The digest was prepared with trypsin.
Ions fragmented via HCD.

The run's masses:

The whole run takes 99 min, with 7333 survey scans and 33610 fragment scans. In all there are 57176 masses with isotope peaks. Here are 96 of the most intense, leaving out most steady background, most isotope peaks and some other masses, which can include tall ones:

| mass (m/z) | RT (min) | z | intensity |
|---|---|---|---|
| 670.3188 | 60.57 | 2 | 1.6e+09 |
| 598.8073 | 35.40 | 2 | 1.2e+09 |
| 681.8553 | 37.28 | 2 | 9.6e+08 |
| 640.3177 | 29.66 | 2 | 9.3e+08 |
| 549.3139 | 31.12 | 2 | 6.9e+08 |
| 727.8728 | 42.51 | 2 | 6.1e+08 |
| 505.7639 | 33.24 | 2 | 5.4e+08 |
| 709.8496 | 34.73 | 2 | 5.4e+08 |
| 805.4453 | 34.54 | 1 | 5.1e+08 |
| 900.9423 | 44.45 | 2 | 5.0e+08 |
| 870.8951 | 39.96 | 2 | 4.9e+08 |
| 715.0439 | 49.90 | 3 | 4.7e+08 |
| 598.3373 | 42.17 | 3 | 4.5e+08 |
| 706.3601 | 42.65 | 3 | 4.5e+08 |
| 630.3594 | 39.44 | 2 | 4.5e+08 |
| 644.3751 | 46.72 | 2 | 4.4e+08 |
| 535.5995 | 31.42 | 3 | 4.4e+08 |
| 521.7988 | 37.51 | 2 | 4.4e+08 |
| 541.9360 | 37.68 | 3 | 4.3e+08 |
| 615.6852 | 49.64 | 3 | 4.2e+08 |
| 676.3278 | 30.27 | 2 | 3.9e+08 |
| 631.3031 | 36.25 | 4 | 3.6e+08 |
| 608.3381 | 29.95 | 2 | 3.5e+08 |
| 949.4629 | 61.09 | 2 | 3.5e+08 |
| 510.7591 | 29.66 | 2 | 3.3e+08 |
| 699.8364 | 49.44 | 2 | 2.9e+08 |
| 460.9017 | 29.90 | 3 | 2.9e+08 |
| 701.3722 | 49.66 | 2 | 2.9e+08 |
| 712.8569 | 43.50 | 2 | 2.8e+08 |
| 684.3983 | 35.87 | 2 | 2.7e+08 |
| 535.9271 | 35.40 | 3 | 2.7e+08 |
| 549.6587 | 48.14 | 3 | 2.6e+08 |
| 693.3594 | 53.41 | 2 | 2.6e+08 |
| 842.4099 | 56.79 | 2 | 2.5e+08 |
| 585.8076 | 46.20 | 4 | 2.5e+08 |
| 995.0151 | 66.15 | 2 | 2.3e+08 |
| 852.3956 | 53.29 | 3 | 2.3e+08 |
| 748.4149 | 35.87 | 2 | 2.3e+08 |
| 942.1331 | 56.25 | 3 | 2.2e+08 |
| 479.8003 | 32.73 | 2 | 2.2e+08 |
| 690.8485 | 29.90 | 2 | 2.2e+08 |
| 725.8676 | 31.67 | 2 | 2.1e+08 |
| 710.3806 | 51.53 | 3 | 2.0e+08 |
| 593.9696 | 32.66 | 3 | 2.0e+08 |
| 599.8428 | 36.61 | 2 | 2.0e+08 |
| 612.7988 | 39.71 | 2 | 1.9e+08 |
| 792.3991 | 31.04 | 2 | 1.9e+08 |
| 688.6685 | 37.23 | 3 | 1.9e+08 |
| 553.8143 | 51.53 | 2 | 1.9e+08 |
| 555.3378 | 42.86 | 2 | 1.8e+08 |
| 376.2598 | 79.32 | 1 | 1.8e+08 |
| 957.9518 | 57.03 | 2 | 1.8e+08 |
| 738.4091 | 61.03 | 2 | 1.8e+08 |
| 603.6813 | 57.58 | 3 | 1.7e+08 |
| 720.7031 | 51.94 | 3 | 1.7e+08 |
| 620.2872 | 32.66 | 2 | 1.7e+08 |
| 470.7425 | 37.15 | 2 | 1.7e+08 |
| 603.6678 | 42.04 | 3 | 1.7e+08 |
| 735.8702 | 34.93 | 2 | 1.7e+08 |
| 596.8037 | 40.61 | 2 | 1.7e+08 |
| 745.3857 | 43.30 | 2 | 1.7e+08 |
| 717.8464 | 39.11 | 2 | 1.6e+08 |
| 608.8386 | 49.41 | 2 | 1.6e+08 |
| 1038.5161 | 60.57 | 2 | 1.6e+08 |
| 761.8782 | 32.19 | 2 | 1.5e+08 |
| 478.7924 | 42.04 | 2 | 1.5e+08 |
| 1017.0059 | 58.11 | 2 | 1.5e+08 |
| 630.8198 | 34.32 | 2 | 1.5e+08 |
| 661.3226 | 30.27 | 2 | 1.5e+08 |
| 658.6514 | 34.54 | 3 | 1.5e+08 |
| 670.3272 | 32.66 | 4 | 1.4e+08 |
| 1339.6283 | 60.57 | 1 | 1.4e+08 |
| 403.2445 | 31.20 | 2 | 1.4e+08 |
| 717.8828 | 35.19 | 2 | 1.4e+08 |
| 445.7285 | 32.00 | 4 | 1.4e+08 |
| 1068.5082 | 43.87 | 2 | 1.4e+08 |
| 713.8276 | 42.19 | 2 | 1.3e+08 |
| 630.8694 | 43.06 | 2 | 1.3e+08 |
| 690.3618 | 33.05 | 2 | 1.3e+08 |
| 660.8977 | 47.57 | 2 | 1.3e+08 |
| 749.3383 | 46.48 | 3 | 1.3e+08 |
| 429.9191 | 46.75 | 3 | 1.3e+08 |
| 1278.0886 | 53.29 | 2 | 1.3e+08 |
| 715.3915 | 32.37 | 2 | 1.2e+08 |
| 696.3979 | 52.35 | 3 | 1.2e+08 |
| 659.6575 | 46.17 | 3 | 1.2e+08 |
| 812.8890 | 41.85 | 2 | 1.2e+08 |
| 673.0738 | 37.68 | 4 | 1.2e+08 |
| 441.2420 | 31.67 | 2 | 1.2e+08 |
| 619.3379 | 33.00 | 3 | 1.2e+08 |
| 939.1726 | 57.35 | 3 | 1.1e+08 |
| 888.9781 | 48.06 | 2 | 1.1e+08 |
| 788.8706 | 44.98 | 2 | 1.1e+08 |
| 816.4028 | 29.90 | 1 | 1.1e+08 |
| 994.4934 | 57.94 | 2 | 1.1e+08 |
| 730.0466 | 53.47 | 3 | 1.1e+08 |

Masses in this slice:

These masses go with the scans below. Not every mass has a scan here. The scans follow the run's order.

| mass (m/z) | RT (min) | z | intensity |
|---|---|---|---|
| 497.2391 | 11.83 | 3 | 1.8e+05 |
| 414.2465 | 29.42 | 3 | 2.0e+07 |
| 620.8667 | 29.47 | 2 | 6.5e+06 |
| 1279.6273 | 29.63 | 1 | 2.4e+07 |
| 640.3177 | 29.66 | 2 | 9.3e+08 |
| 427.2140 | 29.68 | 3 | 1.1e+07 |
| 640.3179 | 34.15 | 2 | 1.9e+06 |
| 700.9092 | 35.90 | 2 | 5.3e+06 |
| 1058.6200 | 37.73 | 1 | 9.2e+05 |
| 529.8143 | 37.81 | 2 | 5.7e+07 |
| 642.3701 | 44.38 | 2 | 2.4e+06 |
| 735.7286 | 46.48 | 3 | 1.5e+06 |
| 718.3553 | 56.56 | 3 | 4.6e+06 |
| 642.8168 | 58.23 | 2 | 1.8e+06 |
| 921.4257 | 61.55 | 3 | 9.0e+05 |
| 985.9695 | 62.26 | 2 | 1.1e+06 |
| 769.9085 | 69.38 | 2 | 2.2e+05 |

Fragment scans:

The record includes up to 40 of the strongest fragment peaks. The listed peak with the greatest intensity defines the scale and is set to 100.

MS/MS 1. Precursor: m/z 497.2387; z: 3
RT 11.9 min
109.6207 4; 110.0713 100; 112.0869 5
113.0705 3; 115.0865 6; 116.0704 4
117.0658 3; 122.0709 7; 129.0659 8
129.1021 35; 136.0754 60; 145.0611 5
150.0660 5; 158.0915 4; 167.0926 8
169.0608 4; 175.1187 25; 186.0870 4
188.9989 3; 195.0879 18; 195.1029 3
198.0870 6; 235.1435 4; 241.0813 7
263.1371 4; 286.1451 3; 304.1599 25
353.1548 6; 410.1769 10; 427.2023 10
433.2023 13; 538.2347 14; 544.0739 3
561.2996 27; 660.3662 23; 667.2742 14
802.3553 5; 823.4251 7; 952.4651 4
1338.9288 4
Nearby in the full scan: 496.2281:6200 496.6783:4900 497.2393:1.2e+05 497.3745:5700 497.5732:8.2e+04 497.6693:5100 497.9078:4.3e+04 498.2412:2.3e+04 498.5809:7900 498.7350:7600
Leading candidate: HGSAGQEYVKEER
Est. probability: 99%
Assigned peaks:
109.6207 4 <?>; 110.0713 100 <immonium H>; 112.0869 5 <immonium R-NH3>
113.0705 3 <?>; 115.0865 6 <?>; 116.0704 4 <?>
117.0658 3 <int. GS-CO>; 122.0709 7 <?>; 129.0659 8 <int. AG>
129.1021 35 <?>; 136.0754 60 <immonium Y>; 145.0611 5 <int. GS>
150.0660 5 <?>; 158.0915 4 <y1-NH3>; 167.0926 8 <a2>
169.0608 4 <?>; 175.1187 25 <y1>; 186.0870 4 <int. GQ>
188.9989 3 <?>; 195.0879 18 <b2>; 195.1029 3 <?>
198.0870 6 <?>; 235.1435 4 <int. YV-CO>; 241.0813 7 <?>
263.1371 4 <int. YV>; 286.1451 3 <?>; 304.1599 25 <y2>
353.1548 6 <b4>; 410.1769 10 <b5>; 427.2023 10 <?>
433.2023 13 <y3>; 538.2347 14 <b6>; 544.0739 3 <?>
561.2996 27 <y4>; 660.3662 23 <y5>; 667.2742 14 <b7>
802.3553 5 <?>; 823.4251 7 <y6>; 952.4651 4 <y7>
1338.9288 4 <?>

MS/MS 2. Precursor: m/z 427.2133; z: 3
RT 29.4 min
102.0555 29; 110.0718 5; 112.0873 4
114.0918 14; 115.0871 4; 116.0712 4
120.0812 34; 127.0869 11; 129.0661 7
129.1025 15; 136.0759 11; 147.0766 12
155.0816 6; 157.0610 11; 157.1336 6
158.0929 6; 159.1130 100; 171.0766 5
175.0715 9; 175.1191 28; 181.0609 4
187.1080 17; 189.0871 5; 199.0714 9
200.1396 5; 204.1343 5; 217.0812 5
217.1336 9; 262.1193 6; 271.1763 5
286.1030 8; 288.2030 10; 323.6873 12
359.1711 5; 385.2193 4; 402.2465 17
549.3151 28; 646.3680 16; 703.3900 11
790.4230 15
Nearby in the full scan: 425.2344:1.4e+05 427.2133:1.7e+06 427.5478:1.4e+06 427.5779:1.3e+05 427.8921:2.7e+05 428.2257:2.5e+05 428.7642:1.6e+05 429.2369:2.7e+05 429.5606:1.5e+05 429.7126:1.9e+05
Leading candidate: SVSSESGPFNLR
Est. probability: 99%
Assigned peaks:
102.0555 29 <immonium E>; 110.0718 5 <?>; 112.0873 4 <immonium R-NH3>
114.0918 14 <?>; 115.0871 4 <?>; 116.0712 4 <?>
120.0812 34 <immonium F>; 127.0869 11 <int. GP-CO>; 129.0661 7 <?>
129.1025 15 <?>; 136.0759 11 <?>; 147.0766 12 <int. SS-CO>
155.0816 6 <int. GP>; 157.0610 11 <int. SS-H2O>; 157.1336 6 <?>
158.0929 6 <y1-NH3>; 159.1130 100 <a2>; 171.0766 5 <?>
175.0715 9 <int. SS>; 175.1191 28 <y1>; 181.0609 4 <?>
187.1080 17 <b2>; 189.0871 5 <int. SE-CO>; 199.0714 9 <int. SE-H2O>
200.1396 5 <?>; 204.1343 5 <?>; 217.0812 5 <int. SE>
217.1336 9 <?>; 262.1193 6 <int. FN>; 271.1763 5 <y2-NH3>
286.1030 8 <?>; 288.2030 10 <y2>; 323.6873 12 <y5^2+>
359.1711 5 <int. PFN>; 385.2193 4 <y3-NH3>; 402.2465 17 <y3>
549.3151 28 <y4>; 646.3680 16 <y5>; 703.3900 11 <y6>
790.4230 15 <y7>

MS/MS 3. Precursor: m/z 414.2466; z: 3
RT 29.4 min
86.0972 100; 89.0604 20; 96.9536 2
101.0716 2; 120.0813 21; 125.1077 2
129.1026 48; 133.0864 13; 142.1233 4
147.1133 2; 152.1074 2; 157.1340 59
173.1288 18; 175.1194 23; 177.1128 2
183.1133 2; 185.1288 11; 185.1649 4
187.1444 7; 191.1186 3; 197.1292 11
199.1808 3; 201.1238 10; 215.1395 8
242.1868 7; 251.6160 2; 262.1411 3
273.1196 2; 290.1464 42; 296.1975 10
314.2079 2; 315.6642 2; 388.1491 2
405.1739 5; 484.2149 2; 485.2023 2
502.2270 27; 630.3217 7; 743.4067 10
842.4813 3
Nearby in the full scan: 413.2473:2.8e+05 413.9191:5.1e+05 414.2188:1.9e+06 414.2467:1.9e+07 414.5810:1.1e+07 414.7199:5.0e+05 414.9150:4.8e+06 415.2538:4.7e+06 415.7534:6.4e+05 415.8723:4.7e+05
Leading candidate: AILTVLKPDDR
Est. probability: 99%
Assigned peaks:
86.0972 100 <immonium L/I>; 89.0604 20 <?>; 96.9536 2 <?>
101.0716 2 <?>; 120.0813 21 <?>; 125.1077 2 <?>
129.1026 48 <?>; 133.0864 13 <?>; 142.1233 4 <?>
147.1133 2 <?>; 152.1074 2 <?>; 157.1340 59 <a2>
173.1288 18 <int. TV-CO>; 175.1194 23 <y1>; 177.1128 2 <?>
183.1133 2 <int. TV-H2O>; 185.1288 11 <b2>; 185.1649 4 <?>
187.1444 7 <int. LT-CO>; 191.1186 3 <?>; 197.1292 11 <int. LT-H2O>
199.1808 3 <?>; 201.1238 10 <int. TV>; 215.1395 8 <int. LT>
242.1868 7 <int. LK>; 251.6160 2 <y4^2+>; 262.1411 3 <?>
273.1196 2 <y2-NH3>; 290.1464 42 <y2>; 296.1975 10 <int. LTV-H2O>
314.2079 2 <int. LTV>; 315.6642 2 <y5^2+>; 388.1491 2 <y3-NH3>
405.1739 5 <y3>; 484.2149 2 <y4-H2O>; 485.2023 2 <y4-NH3>
502.2270 27 <y4>; 630.3217 7 <y5>; 743.4067 10 <y6>
842.4813 3 <y7>

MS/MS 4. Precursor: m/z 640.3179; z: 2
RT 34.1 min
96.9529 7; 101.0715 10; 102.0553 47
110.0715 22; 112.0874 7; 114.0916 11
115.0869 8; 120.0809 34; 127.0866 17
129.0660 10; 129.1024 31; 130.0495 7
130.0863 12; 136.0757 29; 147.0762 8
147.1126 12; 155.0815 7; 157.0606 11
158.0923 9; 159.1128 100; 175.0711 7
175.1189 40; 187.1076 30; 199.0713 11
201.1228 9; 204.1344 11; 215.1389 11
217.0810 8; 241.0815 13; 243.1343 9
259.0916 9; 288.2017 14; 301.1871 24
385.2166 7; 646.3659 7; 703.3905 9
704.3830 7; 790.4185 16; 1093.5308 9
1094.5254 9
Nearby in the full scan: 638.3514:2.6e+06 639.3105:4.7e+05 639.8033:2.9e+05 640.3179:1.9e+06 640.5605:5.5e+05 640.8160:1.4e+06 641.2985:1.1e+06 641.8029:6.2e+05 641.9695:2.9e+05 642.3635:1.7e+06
Same neutral mass as scan 2, at another charge, but 5 min later. Shared peaks include that scan's b2, y1, y2, y5, y6 and y7.
Leading candidate: SVSSESGPFNLR
Est. probability: 99%
Assigned peaks:
96.9529 7 <?>; 101.0715 10 <?>; 102.0553 47 <immonium E>
110.0715 22 <?>; 112.0874 7 <immonium R-NH3>; 114.0916 11 <?>
115.0869 8 <?>; 120.0809 34 <immonium F>; 127.0866 17 <int. GP-CO>
129.0660 10 <?>; 129.1024 31 <?>; 130.0495 7 <?>
130.0863 12 <?>; 136.0757 29 <?>; 147.0762 8 <int. SS-CO>
147.1126 12 <?>; 155.0815 7 <int. GP>; 157.0606 11 <int. SS-H2O>
158.0923 9 <y1-NH3>; 159.1128 100 <a2>; 175.0711 7 <int. SS>
175.1189 40 <y1>; 187.1076 30 <b2>; 199.0713 11 <int. SE-H2O>
201.1228 9 <?>; 204.1344 11 <?>; 215.1389 11 <?>
217.0810 8 <int. SE>; 241.0815 13 <?>; 243.1343 9 <?>
259.0916 9 <?>; 288.2017 14 <y2>; 301.1871 24 <?>
385.2166 7 <y3-NH3>; 646.3659 7 <y5>; 703.3905 9 <y6>
704.3830 7 <?>; 790.4185 16 <y7>; 1093.5308 9 <y10>
1094.5254 9 <y10 iso1>

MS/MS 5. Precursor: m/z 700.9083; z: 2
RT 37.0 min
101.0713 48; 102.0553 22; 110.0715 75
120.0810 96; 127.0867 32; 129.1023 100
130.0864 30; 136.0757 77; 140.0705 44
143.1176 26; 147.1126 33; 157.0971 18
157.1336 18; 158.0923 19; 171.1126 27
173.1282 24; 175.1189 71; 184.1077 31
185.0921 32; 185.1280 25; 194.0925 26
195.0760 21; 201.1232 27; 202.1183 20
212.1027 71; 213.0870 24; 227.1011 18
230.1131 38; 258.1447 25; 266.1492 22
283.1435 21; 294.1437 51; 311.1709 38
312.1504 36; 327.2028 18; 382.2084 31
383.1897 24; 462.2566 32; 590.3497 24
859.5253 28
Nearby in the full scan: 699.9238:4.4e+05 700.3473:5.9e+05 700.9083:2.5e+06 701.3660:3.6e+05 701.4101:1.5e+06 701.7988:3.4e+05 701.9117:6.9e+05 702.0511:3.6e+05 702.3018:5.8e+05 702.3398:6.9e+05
Leading candidate: unidentified

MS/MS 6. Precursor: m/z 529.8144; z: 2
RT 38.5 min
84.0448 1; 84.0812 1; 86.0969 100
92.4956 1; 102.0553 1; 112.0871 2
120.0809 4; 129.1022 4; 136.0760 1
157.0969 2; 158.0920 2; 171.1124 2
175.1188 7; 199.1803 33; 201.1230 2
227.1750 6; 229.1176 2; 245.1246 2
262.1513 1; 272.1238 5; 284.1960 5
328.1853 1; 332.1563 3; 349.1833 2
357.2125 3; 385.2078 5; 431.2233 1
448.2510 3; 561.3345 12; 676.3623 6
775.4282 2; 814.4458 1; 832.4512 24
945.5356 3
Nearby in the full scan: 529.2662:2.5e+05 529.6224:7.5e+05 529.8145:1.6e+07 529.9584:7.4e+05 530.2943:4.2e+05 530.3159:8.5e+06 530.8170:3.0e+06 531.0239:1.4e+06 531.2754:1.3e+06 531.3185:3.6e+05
Leading candidate: IIGVDLVSSR
Est. probability: 99%
Assigned peaks:
84.0448 1 <?>; 84.0812 1 <?>; 86.0969 100 <immonium L/I>
92.4956 1 <?>; 102.0553 1 <?>; 112.0871 2 <immonium R-NH3>
120.0809 4 <?>; 129.1022 4 <int. GV-CO>; 136.0760 1 <?>
157.0969 2 <int. GV>; 158.0920 2 <y1-NH3>; 171.1124 2 <int. IG>
175.1188 7 <y1>; 199.1803 33 <a2>; 201.1230 2 <int. DL-CO>
227.1750 6 <b2>; 229.1176 2 <int. DL>; 245.1246 2 <y2-NH3>
262.1513 1 <y2>; 272.1238 5 <int. GVD>; 284.1960 5 <b3>
328.1853 1 <int. VDL>; 332.1563 3 <y3-NH3>; 349.1833 2 <y3>
357.2125 3 <?>; 385.2078 5 <int. IGVD>; 431.2233 1 <y4-NH3>
448.2510 3 <y4>; 561.3345 12 <y5>; 676.3623 6 <y6>
775.4282 2 <y7>; 814.4458 1 <y8-H2O>; 832.4512 24 <y8>
945.5356 3 <y9>

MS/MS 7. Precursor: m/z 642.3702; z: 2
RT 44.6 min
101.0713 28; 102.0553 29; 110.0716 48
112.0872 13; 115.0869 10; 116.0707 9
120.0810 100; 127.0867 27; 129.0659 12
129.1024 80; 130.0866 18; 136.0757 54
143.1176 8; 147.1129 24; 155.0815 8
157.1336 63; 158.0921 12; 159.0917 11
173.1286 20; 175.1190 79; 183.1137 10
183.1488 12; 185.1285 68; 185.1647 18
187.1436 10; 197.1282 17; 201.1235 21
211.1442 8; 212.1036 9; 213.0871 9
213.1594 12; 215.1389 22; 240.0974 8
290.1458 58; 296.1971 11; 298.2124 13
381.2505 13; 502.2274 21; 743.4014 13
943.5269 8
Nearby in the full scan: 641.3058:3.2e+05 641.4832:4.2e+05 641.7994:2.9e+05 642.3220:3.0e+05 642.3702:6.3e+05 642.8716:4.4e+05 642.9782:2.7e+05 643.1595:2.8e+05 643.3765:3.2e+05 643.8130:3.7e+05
Compared with scan 3, this peptide measures about 43.01 Da heavier. The peaks in common include scan 3's b2, y1, y2 and y4.
Leading candidate: AILTVLK(carb)PDDR
Est. probability: 65%
Runners-up: something unlisted 35%
Assigned peaks:
101.0713 28 <?>; 102.0553 29 <?>; 110.0716 48 <?>
112.0872 13 <immonium R-NH3>; 115.0869 10 <?>; 116.0707 9 <?>
120.0810 100 <?>; 127.0867 27 <?>; 129.0659 12 <?>
129.1024 80 <?>; 130.0866 18 <?>; 136.0757 54 <?>
143.1176 8 <?>; 147.1129 24 <?>; 155.0815 8 <?>
157.1336 63 <a2>; 158.0921 12 <y1-NH3>; 159.0917 11 <?>
173.1286 20 <?>; 175.1190 79 <y1>; 183.1137 10 <?>
183.1488 12 <?>; 185.1285 68 <b2>; 185.1647 18 <?>
187.1436 10 <?>; 197.1282 17 <?>; 201.1235 21 <?>
211.1442 8 <?>; 212.1036 9 <?>; 213.0871 9 <?>
213.1594 12 <?>; 215.1389 22 <?>; 240.0974 8 <?>
290.1458 58 <y2>; 296.1971 11 <?>; 298.2124 13 <b3>
381.2505 13 <b4-H2O>; 502.2274 21 <y4>; 743.4014 13 <?>
943.5269 8 <?>

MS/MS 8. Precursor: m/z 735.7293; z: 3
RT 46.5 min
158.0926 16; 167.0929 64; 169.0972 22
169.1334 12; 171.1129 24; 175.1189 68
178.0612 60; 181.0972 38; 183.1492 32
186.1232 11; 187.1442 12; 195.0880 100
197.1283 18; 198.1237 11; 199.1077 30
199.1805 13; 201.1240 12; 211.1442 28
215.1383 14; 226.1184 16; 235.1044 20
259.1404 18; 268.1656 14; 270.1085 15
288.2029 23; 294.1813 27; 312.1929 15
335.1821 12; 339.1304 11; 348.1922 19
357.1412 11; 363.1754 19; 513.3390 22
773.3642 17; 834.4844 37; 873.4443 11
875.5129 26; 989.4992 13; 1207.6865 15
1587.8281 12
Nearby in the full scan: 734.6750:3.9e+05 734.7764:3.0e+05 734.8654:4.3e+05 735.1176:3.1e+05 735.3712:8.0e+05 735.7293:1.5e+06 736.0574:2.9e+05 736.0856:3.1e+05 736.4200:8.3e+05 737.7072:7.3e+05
Leading candidate: GHPTLIDYTSTK(cam)GAIVAFTR
Est. probability: 35%
Runners-up: something unlisted 65%
Assigned peaks:
158.0926 16 <y1-NH3>; 167.0929 64 <a2>; 169.0972 22 <?>
169.1334 12 <?>; 171.1129 24 <?>; 175.1189 68 <y1>
178.0612 60 <?>; 181.0972 38 <?>; 183.1492 32 <?>
186.1232 11 <?>; 187.1442 12 <?>; 195.0880 100 <b2>
197.1283 18 <?>; 198.1237 11 <?>; 199.1077 30 <?>
199.1805 13 <?>; 201.1240 12 <?>; 211.1442 28 <?>
215.1383 14 <?>; 226.1184 16 <?>; 235.1044 20 <?>
259.1404 18 <y2-NH3>; 268.1656 14 <?>; 270.1085 15 <?>
288.2029 23 <?>; 294.1813 27 <int. PTL-H2O>; 312.1929 15 <int. PTL>
335.1821 12 <?>; 339.1304 11 <?>; 348.1922 19 <?>
357.1412 11 <?>; 363.1754 19 <?>; 513.3390 22 <?>
773.3642 17 <?>; 834.4844 37 <y8>; 873.4443 11 <?>
875.5129 26 <?>; 989.4992 13 <?>; 1207.6865 15 <y11>
1587.8281 12 <?>

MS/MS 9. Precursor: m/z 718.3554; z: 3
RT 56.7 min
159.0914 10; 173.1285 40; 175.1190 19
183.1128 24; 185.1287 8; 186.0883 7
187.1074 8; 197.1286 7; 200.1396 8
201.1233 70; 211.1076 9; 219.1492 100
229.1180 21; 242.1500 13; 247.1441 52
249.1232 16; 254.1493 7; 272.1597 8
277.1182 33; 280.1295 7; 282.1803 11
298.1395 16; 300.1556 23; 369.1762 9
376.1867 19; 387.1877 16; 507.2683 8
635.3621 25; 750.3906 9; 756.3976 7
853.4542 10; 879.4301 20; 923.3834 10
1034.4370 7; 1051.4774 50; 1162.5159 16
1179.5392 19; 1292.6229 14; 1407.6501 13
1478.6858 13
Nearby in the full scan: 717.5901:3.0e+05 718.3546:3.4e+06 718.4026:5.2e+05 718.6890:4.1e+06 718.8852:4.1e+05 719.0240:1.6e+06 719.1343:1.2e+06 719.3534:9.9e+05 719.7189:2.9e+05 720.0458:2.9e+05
Leading candidate: VFEVSLADLQGDEDNAFRK
Est. probability: 99%
Assigned peaks:
159.0914 10 <?>; 173.1285 40 <int. SL-CO>; 175.1190 19 <?>
183.1128 24 <int. SL-H2O>; 185.1287 8 <int. LA>; 186.0883 7 <int. QG>
187.1074 8 <int. VS>; 197.1286 7 <?>; 200.1396 8 <?>
201.1233 70 <int. SL>; 211.1076 9 <int. EV-H2O>; 219.1492 100 <a2>
229.1180 21 <int. EV>; 242.1500 13 <int. LQ>; 247.1441 52 <b2>
249.1232 16 <int. FE-CO>; 254.1493 7 <int. SLA-H2O>; 272.1597 8 <int. SLA>
277.1182 33 <int. FE>; 280.1295 7 <?>; 282.1803 11 <?>
298.1395 16 <?>; 300.1556 23 <int. LAD>; 369.1762 9 <?>
376.1867 19 <b3>; 387.1877 16 <int. SLAD>; 507.2683 8 <?>
635.3621 25 <y5>; 750.3906 9 <y6>; 756.3976 7 <?>
853.4542 10 <?>; 879.4301 20 <y7>; 923.3834 10 <?>
1034.4370 7 <?>; 1051.4774 50 <y9>; 1162.5159 16 <y10-NH3>
1179.5392 19 <y10>; 1292.6229 14 <y11>; 1407.6501 13 <y12>
1478.6858 13 <y13>

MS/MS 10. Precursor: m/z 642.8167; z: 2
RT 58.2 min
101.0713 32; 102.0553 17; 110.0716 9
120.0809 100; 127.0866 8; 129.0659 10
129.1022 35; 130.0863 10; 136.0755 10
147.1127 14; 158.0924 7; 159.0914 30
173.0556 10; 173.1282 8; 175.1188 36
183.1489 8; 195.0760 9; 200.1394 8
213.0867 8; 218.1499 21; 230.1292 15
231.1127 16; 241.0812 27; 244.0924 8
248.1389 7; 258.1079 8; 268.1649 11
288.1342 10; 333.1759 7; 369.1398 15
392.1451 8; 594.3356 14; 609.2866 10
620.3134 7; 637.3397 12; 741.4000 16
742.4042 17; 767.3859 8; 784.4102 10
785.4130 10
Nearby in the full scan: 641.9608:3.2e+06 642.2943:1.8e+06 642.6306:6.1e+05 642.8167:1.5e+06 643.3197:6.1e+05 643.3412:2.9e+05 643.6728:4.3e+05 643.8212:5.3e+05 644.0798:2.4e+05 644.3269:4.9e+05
Leading candidate: QFTWIFEDAK
Est. probability: 90%
Assigned peaks:
101.0713 32 <a1>; 102.0553 17 <immonium E>; 110.0716 9 <?>
120.0809 100 <immonium F>; 127.0866 8 <?>; 129.0659 10 <?>
129.1022 35 <y1-H2O>; 130.0863 10 <y1-NH3>; 136.0755 10 <?>
147.1127 14 <y1>; 158.0924 7 <?>; 159.0914 30 <immonium W>
173.0556 10 <?>; 173.1282 8 <?>; 175.1188 36 <?>
183.1489 8 <?>; 195.0760 9 <?>; 200.1394 8 <y2-H2O>
213.0867 8 <?>; 218.1499 21 <y2>; 230.1292 15 <?>
231.1127 16 <?>; 241.0812 27 <?>; 244.0924 8 <?>
248.1389 7 <a2>; 258.1079 8 <?>; 268.1649 11 <?>
288.1342 10 <?>; 333.1759 7 <y3>; 369.1398 15 <?>
392.1451 8 <int. FED>; 594.3356 14 <?>; 609.2866 10 <y5>
620.3134 7 <?>; 637.3397 12 <?>; 741.4000 16 <?>
742.4042 17 <?>; 767.3859 8 <?>; 784.4102 10 <?>
785.4130 10 <?>

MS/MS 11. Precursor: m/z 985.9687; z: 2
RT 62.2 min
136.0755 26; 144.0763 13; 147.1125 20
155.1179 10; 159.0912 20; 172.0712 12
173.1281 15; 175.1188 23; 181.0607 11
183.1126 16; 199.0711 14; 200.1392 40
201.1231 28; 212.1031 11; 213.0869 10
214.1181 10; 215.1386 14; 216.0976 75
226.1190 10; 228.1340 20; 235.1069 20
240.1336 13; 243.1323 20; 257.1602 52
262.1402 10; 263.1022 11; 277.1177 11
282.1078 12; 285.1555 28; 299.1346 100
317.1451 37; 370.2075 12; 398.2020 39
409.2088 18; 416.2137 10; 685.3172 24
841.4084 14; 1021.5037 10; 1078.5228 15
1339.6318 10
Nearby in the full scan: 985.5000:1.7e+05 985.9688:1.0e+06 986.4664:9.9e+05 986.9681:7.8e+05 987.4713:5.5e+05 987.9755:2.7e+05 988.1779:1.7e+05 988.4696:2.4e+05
Leading candidate: SQTVIWNGPM(ox)GVFEFDK
Est. probability: 98%
Assigned peaks:
136.0755 26 <?>; 144.0763 13 <int. NG-CO>; 147.1125 20 <y1>
155.1179 10 <?>; 159.0912 20 <immonium W>; 172.0712 12 <int. NG>
173.1281 15 <int. TV-CO>; 175.1188 23 <?>; 181.0607 11 <?>
183.1126 16 <int. TV-H2O>; 199.0711 14 <b2-NH3>; 200.1392 40 <?>
201.1231 28 <int. TV>; 212.1031 11 <?>; 213.0869 10 <?>
214.1181 10 <?>; 215.1386 14 <?>; 216.0976 75 <b2>
226.1190 10 <?>; 228.1340 20 <?>; 235.1069 20 <int. FD-CO>
240.1336 13 <?>; 243.1323 20 <?>; 257.1602 52 <?>
262.1402 10 <y2>; 263.1022 11 <int. FD>; 277.1177 11 <int. FE>
282.1078 12 <?>; 285.1555 28 <?>; 299.1346 100 <b3-H2O>
317.1451 37 <b3>; 370.2075 12 <?>; 398.2020 39 <b4-H2O>
409.2088 18 <y3>; 416.2137 10 <b4>; 685.3172 24 <y5>
841.4084 14 <y7>; 1021.5037 10 <y9-CH4SO>; 1078.5228 15 <y10-CH4SO>
1339.6318 10 <?>

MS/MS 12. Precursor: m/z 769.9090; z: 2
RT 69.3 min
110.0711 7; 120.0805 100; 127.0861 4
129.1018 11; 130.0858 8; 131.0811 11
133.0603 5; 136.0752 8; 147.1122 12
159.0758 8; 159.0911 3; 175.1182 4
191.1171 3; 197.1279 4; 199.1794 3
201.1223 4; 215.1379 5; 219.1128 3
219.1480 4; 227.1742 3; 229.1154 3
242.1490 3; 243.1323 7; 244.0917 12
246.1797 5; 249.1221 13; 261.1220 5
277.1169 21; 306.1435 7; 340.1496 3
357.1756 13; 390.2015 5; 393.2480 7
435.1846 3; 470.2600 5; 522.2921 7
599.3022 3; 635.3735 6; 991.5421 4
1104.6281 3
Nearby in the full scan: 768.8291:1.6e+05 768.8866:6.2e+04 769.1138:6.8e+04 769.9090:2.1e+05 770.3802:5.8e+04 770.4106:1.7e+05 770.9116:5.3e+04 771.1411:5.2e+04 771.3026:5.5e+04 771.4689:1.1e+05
Leading candidate: SAFELDQIIEFVK
Est. probability: 99%
Assigned peaks:
110.0711 7 <?>; 120.0805 100 <immonium F>; 127.0861 4 <?>
129.1018 11 <y1-H2O>; 130.0858 8 <y1-NH3>; 131.0811 11 <a2>
133.0603 5 <?>; 136.0752 8 <?>; 147.1122 12 <y1>
159.0758 8 <b2>; 159.0911 3 <?>; 175.1182 4 <?>
191.1171 3 <int. AF-CO>; 197.1279 4 <?>; 199.1794 3 <int. II-CO>
201.1223 4 <int. LD-CO>; 215.1379 5 <int. EL-CO>; 219.1128 3 <int. AF>
219.1480 4 <?>; 227.1742 3 <int. II>; 229.1154 3 <int. LD>
242.1490 3 <int. QI>; 243.1323 7 <int. EL>; 244.0917 12 <int. DQ>
246.1797 5 <y2>; 249.1221 13 <int. FE-CO>; 261.1220 5 <?>
277.1169 21 <int. FE>; 306.1435 7 <b3>; 340.1496 3 <?>
357.1756 13 <int. LDQ>; 390.2015 5 <int. FEL>; 393.2480 7 <y3>
435.1846 3 <b4>; 470.2600 5 <int. LDQI>; 522.2921 7 <y4>
599.3022 3 <?>; 635.3735 6 <y5>; 991.5421 4 <y8>
1104.6281 3 <y9>

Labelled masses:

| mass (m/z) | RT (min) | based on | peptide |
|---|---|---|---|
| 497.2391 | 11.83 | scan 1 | HGSAGQEYVKEER |
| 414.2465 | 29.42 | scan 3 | AILTVLKPDDR |
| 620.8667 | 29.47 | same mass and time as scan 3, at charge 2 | AILTVLKPDDR |
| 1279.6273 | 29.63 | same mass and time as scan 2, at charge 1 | SVSSESGPFNLR |
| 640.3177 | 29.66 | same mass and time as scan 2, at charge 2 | SVSSESGPFNLR |
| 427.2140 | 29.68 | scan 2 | SVSSESGPFNLR |
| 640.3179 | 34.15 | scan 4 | SVSSESGPFNLR |
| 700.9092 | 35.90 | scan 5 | unknown |
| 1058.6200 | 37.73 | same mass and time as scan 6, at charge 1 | IIGVDLVSSR |
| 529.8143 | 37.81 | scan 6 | IIGVDLVSSR |
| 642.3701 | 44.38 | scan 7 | AILTVLK(carb)PDDR (uncertain) |
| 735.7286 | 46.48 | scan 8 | GHPTLIDYTSTK(cam)GAIVAFTR (only a guess) |
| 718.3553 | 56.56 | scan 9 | VFEVSLADLQGDEDNAFRK |
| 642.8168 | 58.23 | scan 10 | QFTWIFEDAK |
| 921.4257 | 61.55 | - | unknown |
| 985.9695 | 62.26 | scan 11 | SQTVIWNGPM(ox)GVFEFDK |
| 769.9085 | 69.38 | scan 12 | SAFELDQIIEFVK |